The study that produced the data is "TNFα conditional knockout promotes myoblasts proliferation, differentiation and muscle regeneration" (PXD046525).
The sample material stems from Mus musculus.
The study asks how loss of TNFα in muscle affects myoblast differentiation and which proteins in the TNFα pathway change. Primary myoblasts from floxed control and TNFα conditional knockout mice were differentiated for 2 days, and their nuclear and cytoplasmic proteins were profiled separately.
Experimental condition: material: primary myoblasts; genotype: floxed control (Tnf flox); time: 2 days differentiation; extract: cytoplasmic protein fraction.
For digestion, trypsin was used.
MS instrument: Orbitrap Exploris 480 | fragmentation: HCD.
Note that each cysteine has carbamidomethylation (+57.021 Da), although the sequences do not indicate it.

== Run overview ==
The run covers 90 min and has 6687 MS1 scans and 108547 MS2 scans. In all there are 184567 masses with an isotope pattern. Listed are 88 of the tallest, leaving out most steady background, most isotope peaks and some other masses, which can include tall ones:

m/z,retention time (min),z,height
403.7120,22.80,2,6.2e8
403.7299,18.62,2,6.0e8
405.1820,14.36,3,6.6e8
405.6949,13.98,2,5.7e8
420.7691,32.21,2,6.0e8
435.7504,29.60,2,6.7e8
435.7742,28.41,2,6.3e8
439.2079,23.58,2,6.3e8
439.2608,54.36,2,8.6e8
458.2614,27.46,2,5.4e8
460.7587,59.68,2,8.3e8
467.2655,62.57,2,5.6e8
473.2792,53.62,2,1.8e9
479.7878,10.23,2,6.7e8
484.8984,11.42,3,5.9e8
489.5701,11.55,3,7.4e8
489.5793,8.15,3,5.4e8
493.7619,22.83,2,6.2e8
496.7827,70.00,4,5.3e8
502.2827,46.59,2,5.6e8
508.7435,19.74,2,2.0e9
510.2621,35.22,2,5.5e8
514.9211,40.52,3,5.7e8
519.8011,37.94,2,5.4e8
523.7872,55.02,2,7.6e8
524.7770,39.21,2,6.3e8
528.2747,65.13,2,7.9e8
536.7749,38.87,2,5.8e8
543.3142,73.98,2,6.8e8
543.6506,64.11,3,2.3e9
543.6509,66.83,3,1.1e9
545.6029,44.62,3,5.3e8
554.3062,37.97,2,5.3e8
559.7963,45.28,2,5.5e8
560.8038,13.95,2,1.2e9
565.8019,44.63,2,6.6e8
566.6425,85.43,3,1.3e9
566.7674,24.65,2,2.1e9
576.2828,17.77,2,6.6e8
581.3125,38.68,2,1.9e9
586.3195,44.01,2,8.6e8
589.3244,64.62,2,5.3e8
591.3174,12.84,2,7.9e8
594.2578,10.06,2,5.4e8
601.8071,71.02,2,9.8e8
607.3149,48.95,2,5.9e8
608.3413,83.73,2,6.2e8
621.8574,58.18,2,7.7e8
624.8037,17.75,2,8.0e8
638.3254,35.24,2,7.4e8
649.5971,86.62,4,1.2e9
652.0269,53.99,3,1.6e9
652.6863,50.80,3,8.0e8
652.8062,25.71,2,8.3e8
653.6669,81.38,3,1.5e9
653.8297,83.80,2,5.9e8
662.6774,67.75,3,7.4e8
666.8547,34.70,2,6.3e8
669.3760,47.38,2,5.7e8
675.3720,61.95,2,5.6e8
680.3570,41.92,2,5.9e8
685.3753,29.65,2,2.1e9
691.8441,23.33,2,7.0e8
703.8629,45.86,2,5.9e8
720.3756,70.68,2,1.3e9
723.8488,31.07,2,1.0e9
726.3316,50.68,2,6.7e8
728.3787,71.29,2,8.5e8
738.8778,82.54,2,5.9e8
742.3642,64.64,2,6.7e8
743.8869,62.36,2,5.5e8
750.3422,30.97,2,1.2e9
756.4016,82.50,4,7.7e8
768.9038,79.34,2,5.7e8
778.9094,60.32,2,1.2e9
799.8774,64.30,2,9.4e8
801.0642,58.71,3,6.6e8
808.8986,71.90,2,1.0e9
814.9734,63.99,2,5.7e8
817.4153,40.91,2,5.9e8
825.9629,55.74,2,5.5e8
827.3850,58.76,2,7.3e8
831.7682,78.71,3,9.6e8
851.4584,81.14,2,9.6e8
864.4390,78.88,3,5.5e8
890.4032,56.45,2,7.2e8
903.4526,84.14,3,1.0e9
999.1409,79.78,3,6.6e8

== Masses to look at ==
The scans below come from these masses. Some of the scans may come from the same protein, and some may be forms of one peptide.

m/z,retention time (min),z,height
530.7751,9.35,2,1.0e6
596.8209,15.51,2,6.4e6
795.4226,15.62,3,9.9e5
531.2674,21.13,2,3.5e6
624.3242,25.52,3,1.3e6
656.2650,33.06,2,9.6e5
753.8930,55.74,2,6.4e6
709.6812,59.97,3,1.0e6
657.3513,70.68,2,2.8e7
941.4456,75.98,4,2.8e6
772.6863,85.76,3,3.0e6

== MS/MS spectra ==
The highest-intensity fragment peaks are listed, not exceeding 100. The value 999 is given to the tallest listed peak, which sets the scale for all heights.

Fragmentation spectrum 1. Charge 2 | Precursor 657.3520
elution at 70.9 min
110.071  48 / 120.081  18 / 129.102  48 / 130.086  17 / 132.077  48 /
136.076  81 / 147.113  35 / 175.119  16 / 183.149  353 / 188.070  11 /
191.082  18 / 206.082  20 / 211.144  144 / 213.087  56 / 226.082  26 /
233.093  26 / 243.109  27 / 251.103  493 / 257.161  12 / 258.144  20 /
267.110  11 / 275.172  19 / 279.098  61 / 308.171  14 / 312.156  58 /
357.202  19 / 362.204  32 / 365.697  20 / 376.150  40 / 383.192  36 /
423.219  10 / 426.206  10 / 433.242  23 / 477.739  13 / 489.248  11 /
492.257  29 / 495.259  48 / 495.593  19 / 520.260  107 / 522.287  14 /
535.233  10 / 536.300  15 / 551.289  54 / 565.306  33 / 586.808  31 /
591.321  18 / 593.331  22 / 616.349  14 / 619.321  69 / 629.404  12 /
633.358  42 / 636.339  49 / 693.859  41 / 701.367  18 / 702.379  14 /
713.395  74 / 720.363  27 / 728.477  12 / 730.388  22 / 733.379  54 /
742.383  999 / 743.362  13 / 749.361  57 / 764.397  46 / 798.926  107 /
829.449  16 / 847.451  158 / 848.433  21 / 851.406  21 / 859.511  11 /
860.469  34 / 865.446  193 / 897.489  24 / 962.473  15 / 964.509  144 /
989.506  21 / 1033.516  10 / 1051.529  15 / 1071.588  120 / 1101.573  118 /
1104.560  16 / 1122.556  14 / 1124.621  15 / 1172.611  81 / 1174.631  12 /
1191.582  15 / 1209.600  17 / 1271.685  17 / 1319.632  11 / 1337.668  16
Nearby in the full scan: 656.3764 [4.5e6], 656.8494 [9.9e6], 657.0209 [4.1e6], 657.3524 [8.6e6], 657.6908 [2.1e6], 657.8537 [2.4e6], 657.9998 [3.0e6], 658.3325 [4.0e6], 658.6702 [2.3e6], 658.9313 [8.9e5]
Fragment annotation: 175.119 y1 +R, 629.404 y5, 728.477 y6 +V, 859.511 y7 +M, 1071.588 y9 +PD, 536.300 y9^2, 243.109 b2 +NQ, 257.161 y2-NH3, 591.321 y10-H2O^2, 226.082 b2-NH3, 1122.556 b10-NH3
Peptide matches:
- NQPDMVELLVR	fairly confident, 90%
From: Ankyrin repeat and SOCS box protein 6 (Asb6, Q91ZU1)
Probable co-eluting peptide: DYPLPDVAHVTMLSASQK [z=3] - 147.113 y1, 275.172 y2, 279.098 b2, 362.204 y3, 376.150 b3, 433.242 y4, 633.358 y6, 764.397 y7, 865.446 y8, 1101.573 y10, 1172.611 y11, 1271.685 y12

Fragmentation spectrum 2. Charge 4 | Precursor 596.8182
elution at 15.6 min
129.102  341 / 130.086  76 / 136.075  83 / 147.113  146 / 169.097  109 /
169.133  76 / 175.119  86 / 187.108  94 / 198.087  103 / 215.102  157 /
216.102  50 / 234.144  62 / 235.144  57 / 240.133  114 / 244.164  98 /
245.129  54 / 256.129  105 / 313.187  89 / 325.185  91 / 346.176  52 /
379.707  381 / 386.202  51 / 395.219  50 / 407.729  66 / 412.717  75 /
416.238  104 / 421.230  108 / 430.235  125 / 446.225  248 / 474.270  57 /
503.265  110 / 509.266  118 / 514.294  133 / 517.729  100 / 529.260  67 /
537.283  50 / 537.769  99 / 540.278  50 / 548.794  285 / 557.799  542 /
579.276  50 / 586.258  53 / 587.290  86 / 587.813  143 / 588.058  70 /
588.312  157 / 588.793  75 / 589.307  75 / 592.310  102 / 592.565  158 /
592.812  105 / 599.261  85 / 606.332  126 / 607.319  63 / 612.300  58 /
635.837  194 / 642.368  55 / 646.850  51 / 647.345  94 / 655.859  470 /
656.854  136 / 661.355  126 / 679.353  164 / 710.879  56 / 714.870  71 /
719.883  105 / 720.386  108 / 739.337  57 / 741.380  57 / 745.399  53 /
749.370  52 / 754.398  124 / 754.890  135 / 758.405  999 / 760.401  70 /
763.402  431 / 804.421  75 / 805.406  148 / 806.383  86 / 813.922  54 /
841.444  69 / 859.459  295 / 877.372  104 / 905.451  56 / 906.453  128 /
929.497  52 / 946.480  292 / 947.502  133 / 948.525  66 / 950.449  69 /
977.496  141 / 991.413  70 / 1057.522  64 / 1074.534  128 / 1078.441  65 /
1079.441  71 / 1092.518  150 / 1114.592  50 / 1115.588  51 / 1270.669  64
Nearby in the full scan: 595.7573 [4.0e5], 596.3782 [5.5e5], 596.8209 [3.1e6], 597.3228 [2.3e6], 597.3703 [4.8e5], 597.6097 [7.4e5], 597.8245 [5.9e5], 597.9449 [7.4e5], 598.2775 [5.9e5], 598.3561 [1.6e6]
Fragment annotation: 147.113 y1 +K, 446.225 y4 +PSD, 661.355 y6 +SK, 946.480 y9 +STP, 1074.534 y10 +Q, 537.769 y10^2, 1270.669 y12 +PV, 635.837 y12^2, 679.353 y13^2 +S, 714.870 y14^2 +A, 386.202 b3 +KEQ, 514.294 b4 +K, 758.405 b6 +PF, 379.707 b6^2, 859.459 b7 +T, 430.235 b7^2, 1114.592 b10 +PAS, 557.799 b10^2, 606.332 b11^2 +P, 655.859 b12^2 +V, 719.883 b13^2 +Q, 763.402 b14^2 +S, 509.266 b14^3, 813.922 b15^2 +T, 129.102 y1-H2O, 130.086 y1-NH3, 215.102 y4-NH3^2, 1057.522 y10-NH3, 529.260 y10-NH3^2, 240.133 b2-H2O, 741.380 b6-NH3, 841.444 b7-H2O, 421.230 b7-H2O^2, 548.794 b10-H2O^2, 646.850 b12-H2O^2, 647.345 b12-NH3^2, 710.879 b13-H2O^2, 754.398 b14-H2O^2, 754.890 b14-NH3^2, 805.406 b15-NH3^2, 592.310 prec-H2O^4, 592.565 prec-NH3^4, 169.097 int(PA), 245.129 int(PF), 256.129 int(PAS), 313.187 int(PSK), 325.185 int(PVQ), 346.176 int(PFT), 474.270 int(KPFT), 612.300 int(PSKPSD), 592.812 prec-NH3^4 M+1, 720.386 b13^2 M+1, 1115.588 b10 M+1
Peptide matches:
- KEQKPFTPASPVQSTPSKPSDK	confident, 99%
From: Calpastatin (Cast, P51125)

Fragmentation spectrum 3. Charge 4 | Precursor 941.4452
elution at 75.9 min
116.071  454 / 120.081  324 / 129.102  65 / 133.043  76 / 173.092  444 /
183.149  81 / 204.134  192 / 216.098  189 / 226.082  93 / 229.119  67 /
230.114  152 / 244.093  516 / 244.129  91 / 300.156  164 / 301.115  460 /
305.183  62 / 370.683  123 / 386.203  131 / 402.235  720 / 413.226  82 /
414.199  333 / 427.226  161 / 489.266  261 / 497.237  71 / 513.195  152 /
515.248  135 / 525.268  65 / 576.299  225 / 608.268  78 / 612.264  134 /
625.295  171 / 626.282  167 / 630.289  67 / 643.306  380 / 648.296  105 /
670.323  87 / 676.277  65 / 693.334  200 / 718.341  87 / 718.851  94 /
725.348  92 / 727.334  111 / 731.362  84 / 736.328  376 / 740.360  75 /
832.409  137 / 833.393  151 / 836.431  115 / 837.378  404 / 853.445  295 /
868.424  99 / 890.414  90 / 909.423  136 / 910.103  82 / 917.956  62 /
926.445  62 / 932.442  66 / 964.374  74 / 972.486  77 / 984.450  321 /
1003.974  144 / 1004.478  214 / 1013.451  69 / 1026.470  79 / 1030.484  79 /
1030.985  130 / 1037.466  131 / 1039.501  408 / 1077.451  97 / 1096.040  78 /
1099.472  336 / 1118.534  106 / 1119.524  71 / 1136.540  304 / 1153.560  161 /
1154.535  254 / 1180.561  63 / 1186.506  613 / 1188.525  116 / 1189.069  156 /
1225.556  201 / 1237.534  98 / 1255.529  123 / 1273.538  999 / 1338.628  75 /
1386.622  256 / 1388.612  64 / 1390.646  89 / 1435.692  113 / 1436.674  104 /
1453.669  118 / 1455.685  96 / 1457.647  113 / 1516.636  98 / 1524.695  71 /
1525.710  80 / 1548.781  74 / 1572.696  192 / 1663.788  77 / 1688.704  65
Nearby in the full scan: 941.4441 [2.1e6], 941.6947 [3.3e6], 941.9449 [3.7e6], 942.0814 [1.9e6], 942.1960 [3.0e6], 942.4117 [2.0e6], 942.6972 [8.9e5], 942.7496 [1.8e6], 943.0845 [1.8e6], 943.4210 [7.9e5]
Fragment annotation: 204.134 y2 +GK, 305.183 y3 +T, 402.235 y4 +P, 489.266 y5 +S, 576.299 y6 +S, 736.328 y7 +C, 837.378 y8 +T, 984.450 y9 +F, 1099.472 y10 +D, 1186.506 y11 +S, 1273.538 y12 +S, 1386.622 y13 +L, 1457.647 y14 +A, 1572.696 y15 +D, 244.093 b2 +NE, 301.115 b3 +G, 414.199 b4 +I, 515.248 b5 +T, 643.306 b6 +Q, 740.360 b7 +P, 853.445 b8 +L, 1003.974 b19^2, 1039.501 b20^2 +A, 1096.040 b21^2 +I, 1153.560 b22^2 +D, 1189.069 b23^2 +A, 129.102 y1-H2O, 1255.529 y12-H2O, 226.082 b2-H2O, 497.237 b5-H2O, 625.295 b6-H2O, 626.282 b6-NH3, 1030.484 b20-H2O^2, 1030.985 b20-NH3^2, 1180.561 b23-NH3^2, 216.098 a2, 386.203 a4, 229.119 int(ID), 230.114 int(TQ), 300.156 int(EGI), 525.268 int(PDSPK), 120.081 F immonium, 133.043 C(cam) immonium, 1004.478 b19^2 M+1
Peptide matches:
- NEGITQPLPDSPKPMGTDQAIDALSSDFTCSSPTGK	confident, 99%
From: Calpastatin (Cast, P51125)
Probable co-eluting peptide: CSTSLVGQGFVPDGDQVLCQGCSQAGP [z=3] - 116.071 y1, 173.092 y2, 244.129 y3, 676.277 y7, 1037.466 b10, 1077.451 y10, 1136.540 b11, 1688.704 y16

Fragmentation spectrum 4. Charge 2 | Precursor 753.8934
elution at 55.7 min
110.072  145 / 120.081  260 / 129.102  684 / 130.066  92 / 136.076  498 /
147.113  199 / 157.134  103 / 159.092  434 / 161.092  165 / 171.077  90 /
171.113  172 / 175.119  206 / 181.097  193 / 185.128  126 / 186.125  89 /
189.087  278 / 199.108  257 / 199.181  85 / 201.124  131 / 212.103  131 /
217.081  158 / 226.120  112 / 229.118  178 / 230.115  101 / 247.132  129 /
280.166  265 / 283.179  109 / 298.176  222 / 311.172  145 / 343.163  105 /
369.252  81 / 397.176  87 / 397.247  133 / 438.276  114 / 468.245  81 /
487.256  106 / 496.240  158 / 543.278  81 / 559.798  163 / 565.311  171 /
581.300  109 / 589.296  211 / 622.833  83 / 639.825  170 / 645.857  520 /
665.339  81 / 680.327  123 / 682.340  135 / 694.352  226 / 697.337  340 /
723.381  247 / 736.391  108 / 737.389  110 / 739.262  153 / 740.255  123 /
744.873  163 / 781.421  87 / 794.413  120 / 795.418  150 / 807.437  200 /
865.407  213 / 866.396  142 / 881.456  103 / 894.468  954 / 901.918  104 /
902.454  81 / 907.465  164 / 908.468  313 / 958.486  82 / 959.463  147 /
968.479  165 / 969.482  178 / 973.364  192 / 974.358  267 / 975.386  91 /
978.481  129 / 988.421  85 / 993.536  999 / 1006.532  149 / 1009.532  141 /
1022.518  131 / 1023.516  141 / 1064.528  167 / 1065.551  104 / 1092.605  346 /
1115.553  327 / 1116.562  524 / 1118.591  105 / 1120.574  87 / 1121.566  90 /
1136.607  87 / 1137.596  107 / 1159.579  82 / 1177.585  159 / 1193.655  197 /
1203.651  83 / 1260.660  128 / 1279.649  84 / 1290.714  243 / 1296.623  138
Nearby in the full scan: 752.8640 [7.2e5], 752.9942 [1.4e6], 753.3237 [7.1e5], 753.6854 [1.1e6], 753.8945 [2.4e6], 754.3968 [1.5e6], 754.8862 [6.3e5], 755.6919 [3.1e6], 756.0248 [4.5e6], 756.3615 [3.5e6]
Fragment annotation: 175.119 y1 +R, 565.311 y5, 694.352 y6 +E, 807.437 y7 +L, 894.468 y8 +S, 993.536 y9 +V, 1092.605 y10 +V, 1193.655 y11 +T, 1290.714 y12 +P, 645.857 y12^2, 217.081 b2 +SE, 397.176 b4-H2O, 496.240 b5-H2O, 682.340 b7-H2O, 795.418 b8-H2O, 189.087 a2, 280.166 int(PTV-H2O), 298.176 int(PTV), 397.247 int(PTVV), 136.076 Y immonium
Peptide matches:
- SEPTVVSLEYGVAR	confident, 99%
From: Phosphatidylinositol-3,5-bisphosphate 3-phosphatase MTMR6 (Mtmr6, Q8VE11)

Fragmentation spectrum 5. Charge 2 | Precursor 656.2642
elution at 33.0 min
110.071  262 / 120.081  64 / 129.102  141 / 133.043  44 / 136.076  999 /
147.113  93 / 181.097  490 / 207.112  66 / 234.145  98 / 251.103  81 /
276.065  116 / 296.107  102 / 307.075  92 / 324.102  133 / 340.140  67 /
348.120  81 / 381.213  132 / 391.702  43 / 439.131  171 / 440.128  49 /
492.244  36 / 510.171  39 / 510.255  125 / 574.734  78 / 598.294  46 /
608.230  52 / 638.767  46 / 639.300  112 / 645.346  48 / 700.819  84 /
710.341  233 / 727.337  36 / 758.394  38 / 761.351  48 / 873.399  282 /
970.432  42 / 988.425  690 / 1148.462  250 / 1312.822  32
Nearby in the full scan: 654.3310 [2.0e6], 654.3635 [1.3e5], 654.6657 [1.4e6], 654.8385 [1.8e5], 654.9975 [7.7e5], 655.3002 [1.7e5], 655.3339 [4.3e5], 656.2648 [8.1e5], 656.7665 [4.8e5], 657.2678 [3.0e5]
Fragment annotation: 147.113 y1 +K, 234.145 y2 +S, 381.213 y3 +F, 510.255 y4 +E, 639.300 y5 +E, 710.341 y6 +A, 873.399 y7 +Y, 988.425 y8 +D, 1148.462 y9 +C, 574.734 y9^2, 324.102 b2 +YC, 439.131 b3 +D, 129.102 y1-H2O, 492.244 y4-H2O, 970.432 y8-H2O, 296.107 a2, 276.065 int(CD), 120.081 F immonium, 133.043 C(cam) immonium, 136.076 Y immonium
Peptide matches:
- YCDYAEEFSK	confident, 99%
From: Phosphatidylinositol-3,5-bisphosphate 3-phosphatase MTMR6 (Mtmr6, Q8VE11)

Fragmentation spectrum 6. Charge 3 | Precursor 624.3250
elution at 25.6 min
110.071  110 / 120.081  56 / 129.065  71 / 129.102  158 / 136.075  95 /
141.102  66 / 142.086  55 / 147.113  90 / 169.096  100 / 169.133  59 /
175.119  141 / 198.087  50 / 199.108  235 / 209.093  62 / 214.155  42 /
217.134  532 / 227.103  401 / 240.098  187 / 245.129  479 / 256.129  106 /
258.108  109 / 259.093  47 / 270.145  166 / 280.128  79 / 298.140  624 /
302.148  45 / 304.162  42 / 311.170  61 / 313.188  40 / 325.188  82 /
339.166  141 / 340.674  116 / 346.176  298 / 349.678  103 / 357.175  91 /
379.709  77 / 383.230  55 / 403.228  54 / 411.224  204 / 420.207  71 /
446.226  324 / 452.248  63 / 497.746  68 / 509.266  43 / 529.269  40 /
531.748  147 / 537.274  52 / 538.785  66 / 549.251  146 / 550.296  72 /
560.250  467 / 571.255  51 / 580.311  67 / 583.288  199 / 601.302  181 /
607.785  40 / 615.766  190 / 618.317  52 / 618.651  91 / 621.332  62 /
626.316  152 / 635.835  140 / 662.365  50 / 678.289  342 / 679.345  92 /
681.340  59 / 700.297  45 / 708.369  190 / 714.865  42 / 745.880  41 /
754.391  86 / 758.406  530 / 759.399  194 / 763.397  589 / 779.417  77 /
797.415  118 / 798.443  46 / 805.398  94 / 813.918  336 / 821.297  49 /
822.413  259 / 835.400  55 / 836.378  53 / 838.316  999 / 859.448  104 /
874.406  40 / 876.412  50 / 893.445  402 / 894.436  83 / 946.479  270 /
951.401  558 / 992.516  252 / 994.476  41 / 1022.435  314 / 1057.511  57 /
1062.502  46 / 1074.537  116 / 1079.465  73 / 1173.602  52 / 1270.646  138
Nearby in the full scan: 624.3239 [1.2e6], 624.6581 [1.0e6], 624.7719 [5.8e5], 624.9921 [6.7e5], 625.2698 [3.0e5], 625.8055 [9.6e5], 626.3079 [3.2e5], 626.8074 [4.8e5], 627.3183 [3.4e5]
Against scan 2, this peptide measures about 513.29 Da lighter. Recurring here: scan 2's y1, y4, y9, y10, y12, y12^2, y13^2 and y14^2. Moved by the same mass: that scan's b7 to 346.176 (b3 here), b10 to 601.302 (b6 here).
Fragment annotation: 147.113 y1 +K, 446.226 y4 +PSD, 758.406 y7 +PSK, 379.709 y7^2, 859.448 y8 +T, 946.479 y9 +S, 1074.537 y10 +Q, 1173.602 y11 +V, 1270.646 y12 +P, 635.835 y12^2, 679.345 y13^2 +S, 714.865 y14^2 +A, 763.397 y15^2 +P, 509.266 y15^3, 813.918 y16^2 +T, 245.129 b2 +PF, 346.176 b3 +T, 601.302 b6 +PAS, 797.415 b8 +PV, 129.102 y1-H2O, 1057.511 y10-NH3, 529.269 y10-NH3^2, 754.391 y15-H2O^2, 805.398 y16-NH3^2, 583.288 b6-H2O, 779.417 b8-H2O, 217.134 a2, 618.317 prec-H2O^3, 618.651 prec-NH3^3, 256.129 int(PAS), 270.145 int(TPA), 313.188 int(PSK), 325.188 int(PVQ), 357.175 int(TPAS), 452.248 int(PASPV), 580.311 int(PASPVQ), 120.081 F immonium
Peptide matches:
- PFTPASPVQSTPSKPSDK	confident, 99%
From: Calpastatin (Cast, P51125)

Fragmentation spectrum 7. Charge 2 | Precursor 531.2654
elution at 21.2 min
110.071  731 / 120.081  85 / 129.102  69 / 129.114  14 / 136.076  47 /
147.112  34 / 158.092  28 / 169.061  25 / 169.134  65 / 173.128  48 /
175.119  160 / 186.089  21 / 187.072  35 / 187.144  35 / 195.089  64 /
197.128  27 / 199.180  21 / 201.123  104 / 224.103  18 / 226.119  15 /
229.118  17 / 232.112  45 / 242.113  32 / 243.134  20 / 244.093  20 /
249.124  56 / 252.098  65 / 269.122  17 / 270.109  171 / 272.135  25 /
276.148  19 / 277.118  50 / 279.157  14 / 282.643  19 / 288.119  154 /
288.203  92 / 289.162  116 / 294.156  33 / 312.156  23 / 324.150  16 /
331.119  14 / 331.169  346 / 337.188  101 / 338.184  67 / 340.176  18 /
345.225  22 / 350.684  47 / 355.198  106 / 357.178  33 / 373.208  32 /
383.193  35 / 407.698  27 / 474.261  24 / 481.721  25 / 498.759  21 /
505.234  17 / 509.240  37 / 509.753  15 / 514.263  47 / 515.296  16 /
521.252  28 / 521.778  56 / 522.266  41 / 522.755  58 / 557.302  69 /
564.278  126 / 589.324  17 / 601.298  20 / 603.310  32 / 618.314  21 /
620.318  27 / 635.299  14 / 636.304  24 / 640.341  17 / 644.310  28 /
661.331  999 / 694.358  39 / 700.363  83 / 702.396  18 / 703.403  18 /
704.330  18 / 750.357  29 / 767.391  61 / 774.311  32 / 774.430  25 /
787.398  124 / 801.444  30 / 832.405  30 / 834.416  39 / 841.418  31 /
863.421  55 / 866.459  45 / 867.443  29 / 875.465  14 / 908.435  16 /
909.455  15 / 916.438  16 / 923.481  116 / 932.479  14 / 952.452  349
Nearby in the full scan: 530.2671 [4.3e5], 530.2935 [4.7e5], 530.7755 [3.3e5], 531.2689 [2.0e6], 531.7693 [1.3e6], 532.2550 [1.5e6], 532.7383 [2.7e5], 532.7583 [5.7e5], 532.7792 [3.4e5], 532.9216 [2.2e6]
Fragment annotation: 175.119 y1 +R, 338.184 y2 +Y, 564.278 y4 +PE, 282.643 y4^2, 661.331 y5 +P, 331.169 y5^2, 875.465 y7 +TI, 932.479 y8 +G, 187.072 b2 +EG, 288.119 b3 +T, 158.092 y1-NH3, 644.310 y5-NH3, 169.061 b2-H2O, 270.109 b3-H2O, 383.193 b4-H2O, 522.266 prec-H2O^2, 522.755 prec-NH3^2, 129.114 R immonium, 136.076 Y immonium
Peptide matches:
- EGTIPPEYR	confident, 99%
From: Calpastatin (Cast, P51125)

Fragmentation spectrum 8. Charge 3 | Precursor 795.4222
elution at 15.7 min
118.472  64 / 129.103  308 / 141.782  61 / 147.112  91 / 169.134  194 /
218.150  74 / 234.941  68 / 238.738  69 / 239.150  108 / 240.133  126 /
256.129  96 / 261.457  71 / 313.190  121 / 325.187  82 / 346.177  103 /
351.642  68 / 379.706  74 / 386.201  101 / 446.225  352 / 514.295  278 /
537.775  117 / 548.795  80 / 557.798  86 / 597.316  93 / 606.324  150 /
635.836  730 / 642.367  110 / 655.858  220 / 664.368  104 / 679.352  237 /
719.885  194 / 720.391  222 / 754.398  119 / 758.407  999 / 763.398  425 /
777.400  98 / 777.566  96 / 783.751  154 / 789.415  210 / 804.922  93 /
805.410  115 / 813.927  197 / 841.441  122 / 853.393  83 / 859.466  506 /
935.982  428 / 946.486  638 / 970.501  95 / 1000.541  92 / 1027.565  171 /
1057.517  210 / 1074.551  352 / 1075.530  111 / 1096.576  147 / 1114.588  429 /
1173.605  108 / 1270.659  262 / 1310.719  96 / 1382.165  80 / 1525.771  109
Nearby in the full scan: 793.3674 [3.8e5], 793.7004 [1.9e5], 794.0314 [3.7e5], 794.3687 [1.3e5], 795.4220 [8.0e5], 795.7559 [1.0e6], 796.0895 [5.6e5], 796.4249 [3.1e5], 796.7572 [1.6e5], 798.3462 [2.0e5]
The same neutral mass as scan 2, at another charge and at about the same time. Shared peaks include that scan's y1, y4, y9, y10, y10^2, y12, y12^2 and y13^2.
Fragment annotation: 147.112 y1 +K, 446.225 y4 +PSD, 946.486 y9, 1074.551 y10 +Q, 537.775 y10^2, 1173.605 y11 +V, 1270.659 y12 +P, 635.836 y12^2, 679.352 y13^2 +S, 935.982 y18^2, 386.201 b3 +KEQ, 514.295 b4 +K, 758.407 b6 +PF, 379.706 b6^2, 859.466 b7 +T, 1027.565 b9 +PA, 1114.588 b10 +S, 557.798 b10^2, 606.324 b11^2 +P, 1310.719 b12 +V, 655.858 b12^2, 719.885 b13^2 +Q, 763.398 b14^2 +S, 813.927 b15^2 +T, 129.103 y1-H2O, 1057.517 y10-NH3, 240.133 b2-H2O, 841.441 b7-H2O, 1096.576 b10-H2O, 548.795 b10-H2O^2, 597.316 b11-H2O^2, 754.398 b14-H2O^2, 804.922 b15-H2O^2, 805.410 b15-NH3^2, 789.415 prec-H2O^3, 256.129 int(PAS), 325.187 int(PVQ), 346.177 int(PFT), 720.391 b13^2 M+1
Peptide matches:
- KEQKPFTPASPVQSTPSKPSDK	confident, 99%
From: Calpastatin (Cast, P51125)

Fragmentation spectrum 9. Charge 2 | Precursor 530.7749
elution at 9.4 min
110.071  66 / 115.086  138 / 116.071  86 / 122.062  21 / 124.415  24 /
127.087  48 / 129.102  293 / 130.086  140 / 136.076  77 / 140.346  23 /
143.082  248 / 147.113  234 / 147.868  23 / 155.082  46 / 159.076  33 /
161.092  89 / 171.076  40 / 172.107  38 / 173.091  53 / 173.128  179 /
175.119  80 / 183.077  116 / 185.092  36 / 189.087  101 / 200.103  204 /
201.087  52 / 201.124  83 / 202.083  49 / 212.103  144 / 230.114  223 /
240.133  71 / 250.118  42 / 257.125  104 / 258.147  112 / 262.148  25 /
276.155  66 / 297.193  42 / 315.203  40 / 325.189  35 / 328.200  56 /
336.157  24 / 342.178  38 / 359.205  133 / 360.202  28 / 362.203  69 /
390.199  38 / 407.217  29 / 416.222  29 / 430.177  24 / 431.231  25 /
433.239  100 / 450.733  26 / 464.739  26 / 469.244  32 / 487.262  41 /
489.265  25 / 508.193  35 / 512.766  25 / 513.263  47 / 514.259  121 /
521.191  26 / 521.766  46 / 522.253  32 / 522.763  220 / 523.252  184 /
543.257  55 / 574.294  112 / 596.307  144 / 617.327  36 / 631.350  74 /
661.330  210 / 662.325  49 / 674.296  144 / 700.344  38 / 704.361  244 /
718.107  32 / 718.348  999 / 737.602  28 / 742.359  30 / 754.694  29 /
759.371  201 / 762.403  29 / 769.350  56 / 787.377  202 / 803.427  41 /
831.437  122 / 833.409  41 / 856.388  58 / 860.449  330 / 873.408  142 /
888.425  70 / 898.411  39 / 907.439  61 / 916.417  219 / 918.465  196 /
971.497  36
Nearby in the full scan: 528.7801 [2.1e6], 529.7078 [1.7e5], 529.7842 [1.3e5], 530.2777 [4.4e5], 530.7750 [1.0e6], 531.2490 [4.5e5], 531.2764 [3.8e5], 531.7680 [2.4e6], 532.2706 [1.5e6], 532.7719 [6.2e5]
Fragment annotation: 175.119 y1 +R, 262.148 y2 +S, 359.205 y3 +P, 487.262 y4 +Q, 661.330 y6 +SS, 718.348 y7 +G, 831.437 y8 +L, 416.222 y8^2, 918.465 y9 +S, 143.082 b2 +AA, 230.114 b3 +S, 574.294 b7, 342.178 y3-NH3, 700.344 y7-H2O, 407.217 y8-H2O^2, 450.733 y9-H2O^2, 971.497 y10-H2O, 212.103 b3-H2O, 325.189 b4-H2O, 469.244 b6-H2O, 115.086 a2, 521.766 prec-H2O^2, 522.253 prec-NH3^2, 240.133 int(SLG-H2O), 258.147 int(SLG)
Peptide matches:
- AASLGSSQPSR	confident, 99%
From: Calpastatin (Cast, P51125)

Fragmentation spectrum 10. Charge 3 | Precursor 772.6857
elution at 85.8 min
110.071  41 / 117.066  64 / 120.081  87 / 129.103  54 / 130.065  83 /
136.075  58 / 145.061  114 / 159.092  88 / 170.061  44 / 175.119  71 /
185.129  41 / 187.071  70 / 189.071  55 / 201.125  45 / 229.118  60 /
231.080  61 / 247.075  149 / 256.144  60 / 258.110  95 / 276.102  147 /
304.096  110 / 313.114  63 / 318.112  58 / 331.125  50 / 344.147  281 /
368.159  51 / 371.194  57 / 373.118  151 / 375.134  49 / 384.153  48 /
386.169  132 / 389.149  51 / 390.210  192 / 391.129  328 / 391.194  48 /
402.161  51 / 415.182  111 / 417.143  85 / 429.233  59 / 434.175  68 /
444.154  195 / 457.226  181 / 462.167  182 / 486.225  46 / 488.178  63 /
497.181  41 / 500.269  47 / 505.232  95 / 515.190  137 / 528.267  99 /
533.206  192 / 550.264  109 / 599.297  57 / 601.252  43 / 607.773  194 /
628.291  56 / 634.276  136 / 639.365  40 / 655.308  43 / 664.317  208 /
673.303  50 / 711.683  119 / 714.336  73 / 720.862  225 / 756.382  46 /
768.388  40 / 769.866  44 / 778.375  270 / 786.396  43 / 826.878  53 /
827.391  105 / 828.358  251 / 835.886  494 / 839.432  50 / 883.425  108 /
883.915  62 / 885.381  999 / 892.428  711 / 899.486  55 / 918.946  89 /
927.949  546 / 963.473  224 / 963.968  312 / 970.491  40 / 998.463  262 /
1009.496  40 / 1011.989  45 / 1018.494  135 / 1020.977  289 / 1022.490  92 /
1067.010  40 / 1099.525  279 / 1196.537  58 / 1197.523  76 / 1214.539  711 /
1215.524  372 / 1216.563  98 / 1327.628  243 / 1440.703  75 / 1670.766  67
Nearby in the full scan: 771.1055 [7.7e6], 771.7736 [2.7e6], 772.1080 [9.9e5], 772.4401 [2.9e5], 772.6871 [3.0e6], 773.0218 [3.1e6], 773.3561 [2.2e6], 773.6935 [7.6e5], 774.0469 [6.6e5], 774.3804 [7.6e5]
Fragment annotation: 175.119 y1 +R, 390.210 y3 +TN, 505.232 y4 +D, 634.276 y5 +E, 386.169 y6^2 +H, 828.358 y7 +G, 885.381 y8 +G, 998.463 y9 +L, 1099.525 y10 +T, 550.264 y10^2, 1214.539 y11 +D, 607.773 y11^2, 1327.628 y12 +I, 664.317 y12^2, 1440.703 y13 +L, 720.862 y13^2, 778.375 y14^2 +D, 1670.766 y15 +D, 835.886 y15^2, 892.428 y16^2 +L, 927.949 y17^2 +A, 963.473 y18^2 +A, 1020.977 y19^2 +D, 145.061 b2 +SG, 276.102 b3 +M, 391.129 b4 +D, 462.167 b5 +A, 533.206 b6 +A, 1196.537 y11-H2O, 1197.523 y11-NH3, 655.308 y12-H2O^2, 769.866 y14-NH3^2, 826.878 y15-H2O^2, 883.425 y16-H2O^2, 883.915 y16-NH3^2, 918.946 y17-H2O^2, 1011.989 y19-H2O^2, 373.118 b4-H2O, 444.154 b5-H2O, 515.190 b6-H2O, 117.066 a2, 434.175 a5, 185.129 int(AL), 187.071 int(DA), 189.071 int(GM), 201.125 int(LD-CO), 229.118 int(LD), 247.075 int(MD), 258.110 int(DAA), 304.096 int(GMD), 313.114 int(DTN-H2O), 318.112 int(MDA), 331.125 int(DTN), 344.147 int(LDD), 371.194 int(DAAL), 375.134 int(GMDA), 389.149 int(MDAA), 415.182 int(ALDD), 110.071 H immonium, 963.968 y18^2 M+1
Peptide matches:
- SGMDAALDDLIDTLGGHEDTNR	confident, 99%
From: Calpastatin (Cast, P51125)

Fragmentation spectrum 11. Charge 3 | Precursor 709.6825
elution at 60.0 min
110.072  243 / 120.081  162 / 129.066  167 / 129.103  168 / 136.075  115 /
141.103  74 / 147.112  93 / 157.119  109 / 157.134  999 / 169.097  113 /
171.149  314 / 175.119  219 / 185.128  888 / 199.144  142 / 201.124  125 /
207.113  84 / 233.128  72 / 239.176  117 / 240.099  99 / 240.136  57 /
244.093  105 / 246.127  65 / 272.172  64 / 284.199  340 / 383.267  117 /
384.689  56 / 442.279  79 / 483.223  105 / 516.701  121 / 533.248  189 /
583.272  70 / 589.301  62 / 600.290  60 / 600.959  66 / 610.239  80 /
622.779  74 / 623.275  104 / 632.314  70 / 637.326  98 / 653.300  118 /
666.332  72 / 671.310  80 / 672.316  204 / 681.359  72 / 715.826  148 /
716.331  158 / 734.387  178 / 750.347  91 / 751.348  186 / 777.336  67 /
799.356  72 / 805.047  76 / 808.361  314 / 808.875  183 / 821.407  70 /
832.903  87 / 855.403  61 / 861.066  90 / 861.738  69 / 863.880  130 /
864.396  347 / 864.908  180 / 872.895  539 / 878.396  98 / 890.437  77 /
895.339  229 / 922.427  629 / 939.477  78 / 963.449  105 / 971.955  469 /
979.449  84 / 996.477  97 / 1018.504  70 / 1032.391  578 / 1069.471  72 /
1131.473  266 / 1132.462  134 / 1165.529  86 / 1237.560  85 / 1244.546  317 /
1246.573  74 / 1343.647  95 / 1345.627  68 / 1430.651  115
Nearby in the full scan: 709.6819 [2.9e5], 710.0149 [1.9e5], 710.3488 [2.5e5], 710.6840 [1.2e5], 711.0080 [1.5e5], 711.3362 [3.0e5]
Fragment annotation: 175.119 y1 +R, 533.248 y4 +GWD, 895.339 y7 +CSD, 1032.391 y8 +H, 516.701 y8^2, 1131.473 y9 +V, 1244.546 y10 +L, 622.779 y10^2, 672.316 y11^2 +V, 1430.651 y12 +S, 715.826 y12^2, 751.348 y13^2 +A, 808.361 y14^2 +N, 872.895 y15^2 +E, 922.427 y16^2 +V, 971.955 y17^2 +V, 185.128 b2 +AI, 284.199 b3 +V, 383.267 b4 +V, 799.356 y14-H2O^2, 863.880 y15-H2O^2, 963.449 y17-NH3^2, 157.134 a2, 171.149 int(VV-CO), 199.144 int(VV), 244.093 int(EN), 110.072 H immonium, 623.275 y10^2 M+1, 716.331 y12^2 M+1
Peptide matches:
- AIVVENASVLVHCSDGWDR	confident, 99%
From: Phosphatidylinositol-3,5-bisphosphate 3-phosphatase MTMR6 (Mtmr6, Q8VE11)

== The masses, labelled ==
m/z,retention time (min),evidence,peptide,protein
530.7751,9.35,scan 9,AASLGSSQPSR,Cast
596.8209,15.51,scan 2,KEQKPFTPASPVQSTPSKPSDK,Cast
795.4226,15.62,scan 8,KEQKPFTPASPVQSTPSKPSDK,Cast
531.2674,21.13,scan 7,EGTIPPEYR,Cast
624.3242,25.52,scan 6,PFTPASPVQSTPSKPSDK,Cast
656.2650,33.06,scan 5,YCDYAEEFSK,Mtmr6
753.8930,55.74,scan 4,SEPTVVSLEYGVAR,Mtmr6
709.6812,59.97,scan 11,AIVVENASVLVHCSDGWDR,Mtmr6
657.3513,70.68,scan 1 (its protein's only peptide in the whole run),NQPDMVELLVR,Asb6 (rests on one peptide)
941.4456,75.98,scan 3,NEGITQPLPDSPKPMGTDQAIDALSSDFTCSSPTGK,Cast
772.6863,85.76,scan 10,SGMDAALDDLIDTLGGHEDTNR,Cast

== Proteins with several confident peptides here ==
- Scans 2, 3, 6, 7, 8, 9 and 10: 6 peptides of Calpastatin (Cast, P51125). These scans cover residues 49-59, 210-253, 279-287 and 293-328 of its 788 residues.
- Scans 4, 5 and 11: 3 peptides of Phosphatidylinositol-3,5-bisphosphate 3-phosphatase MTMR6 (Mtmr6, Q8VE11). These scans cover residues 324-342 and 591-614 of its 617 residues.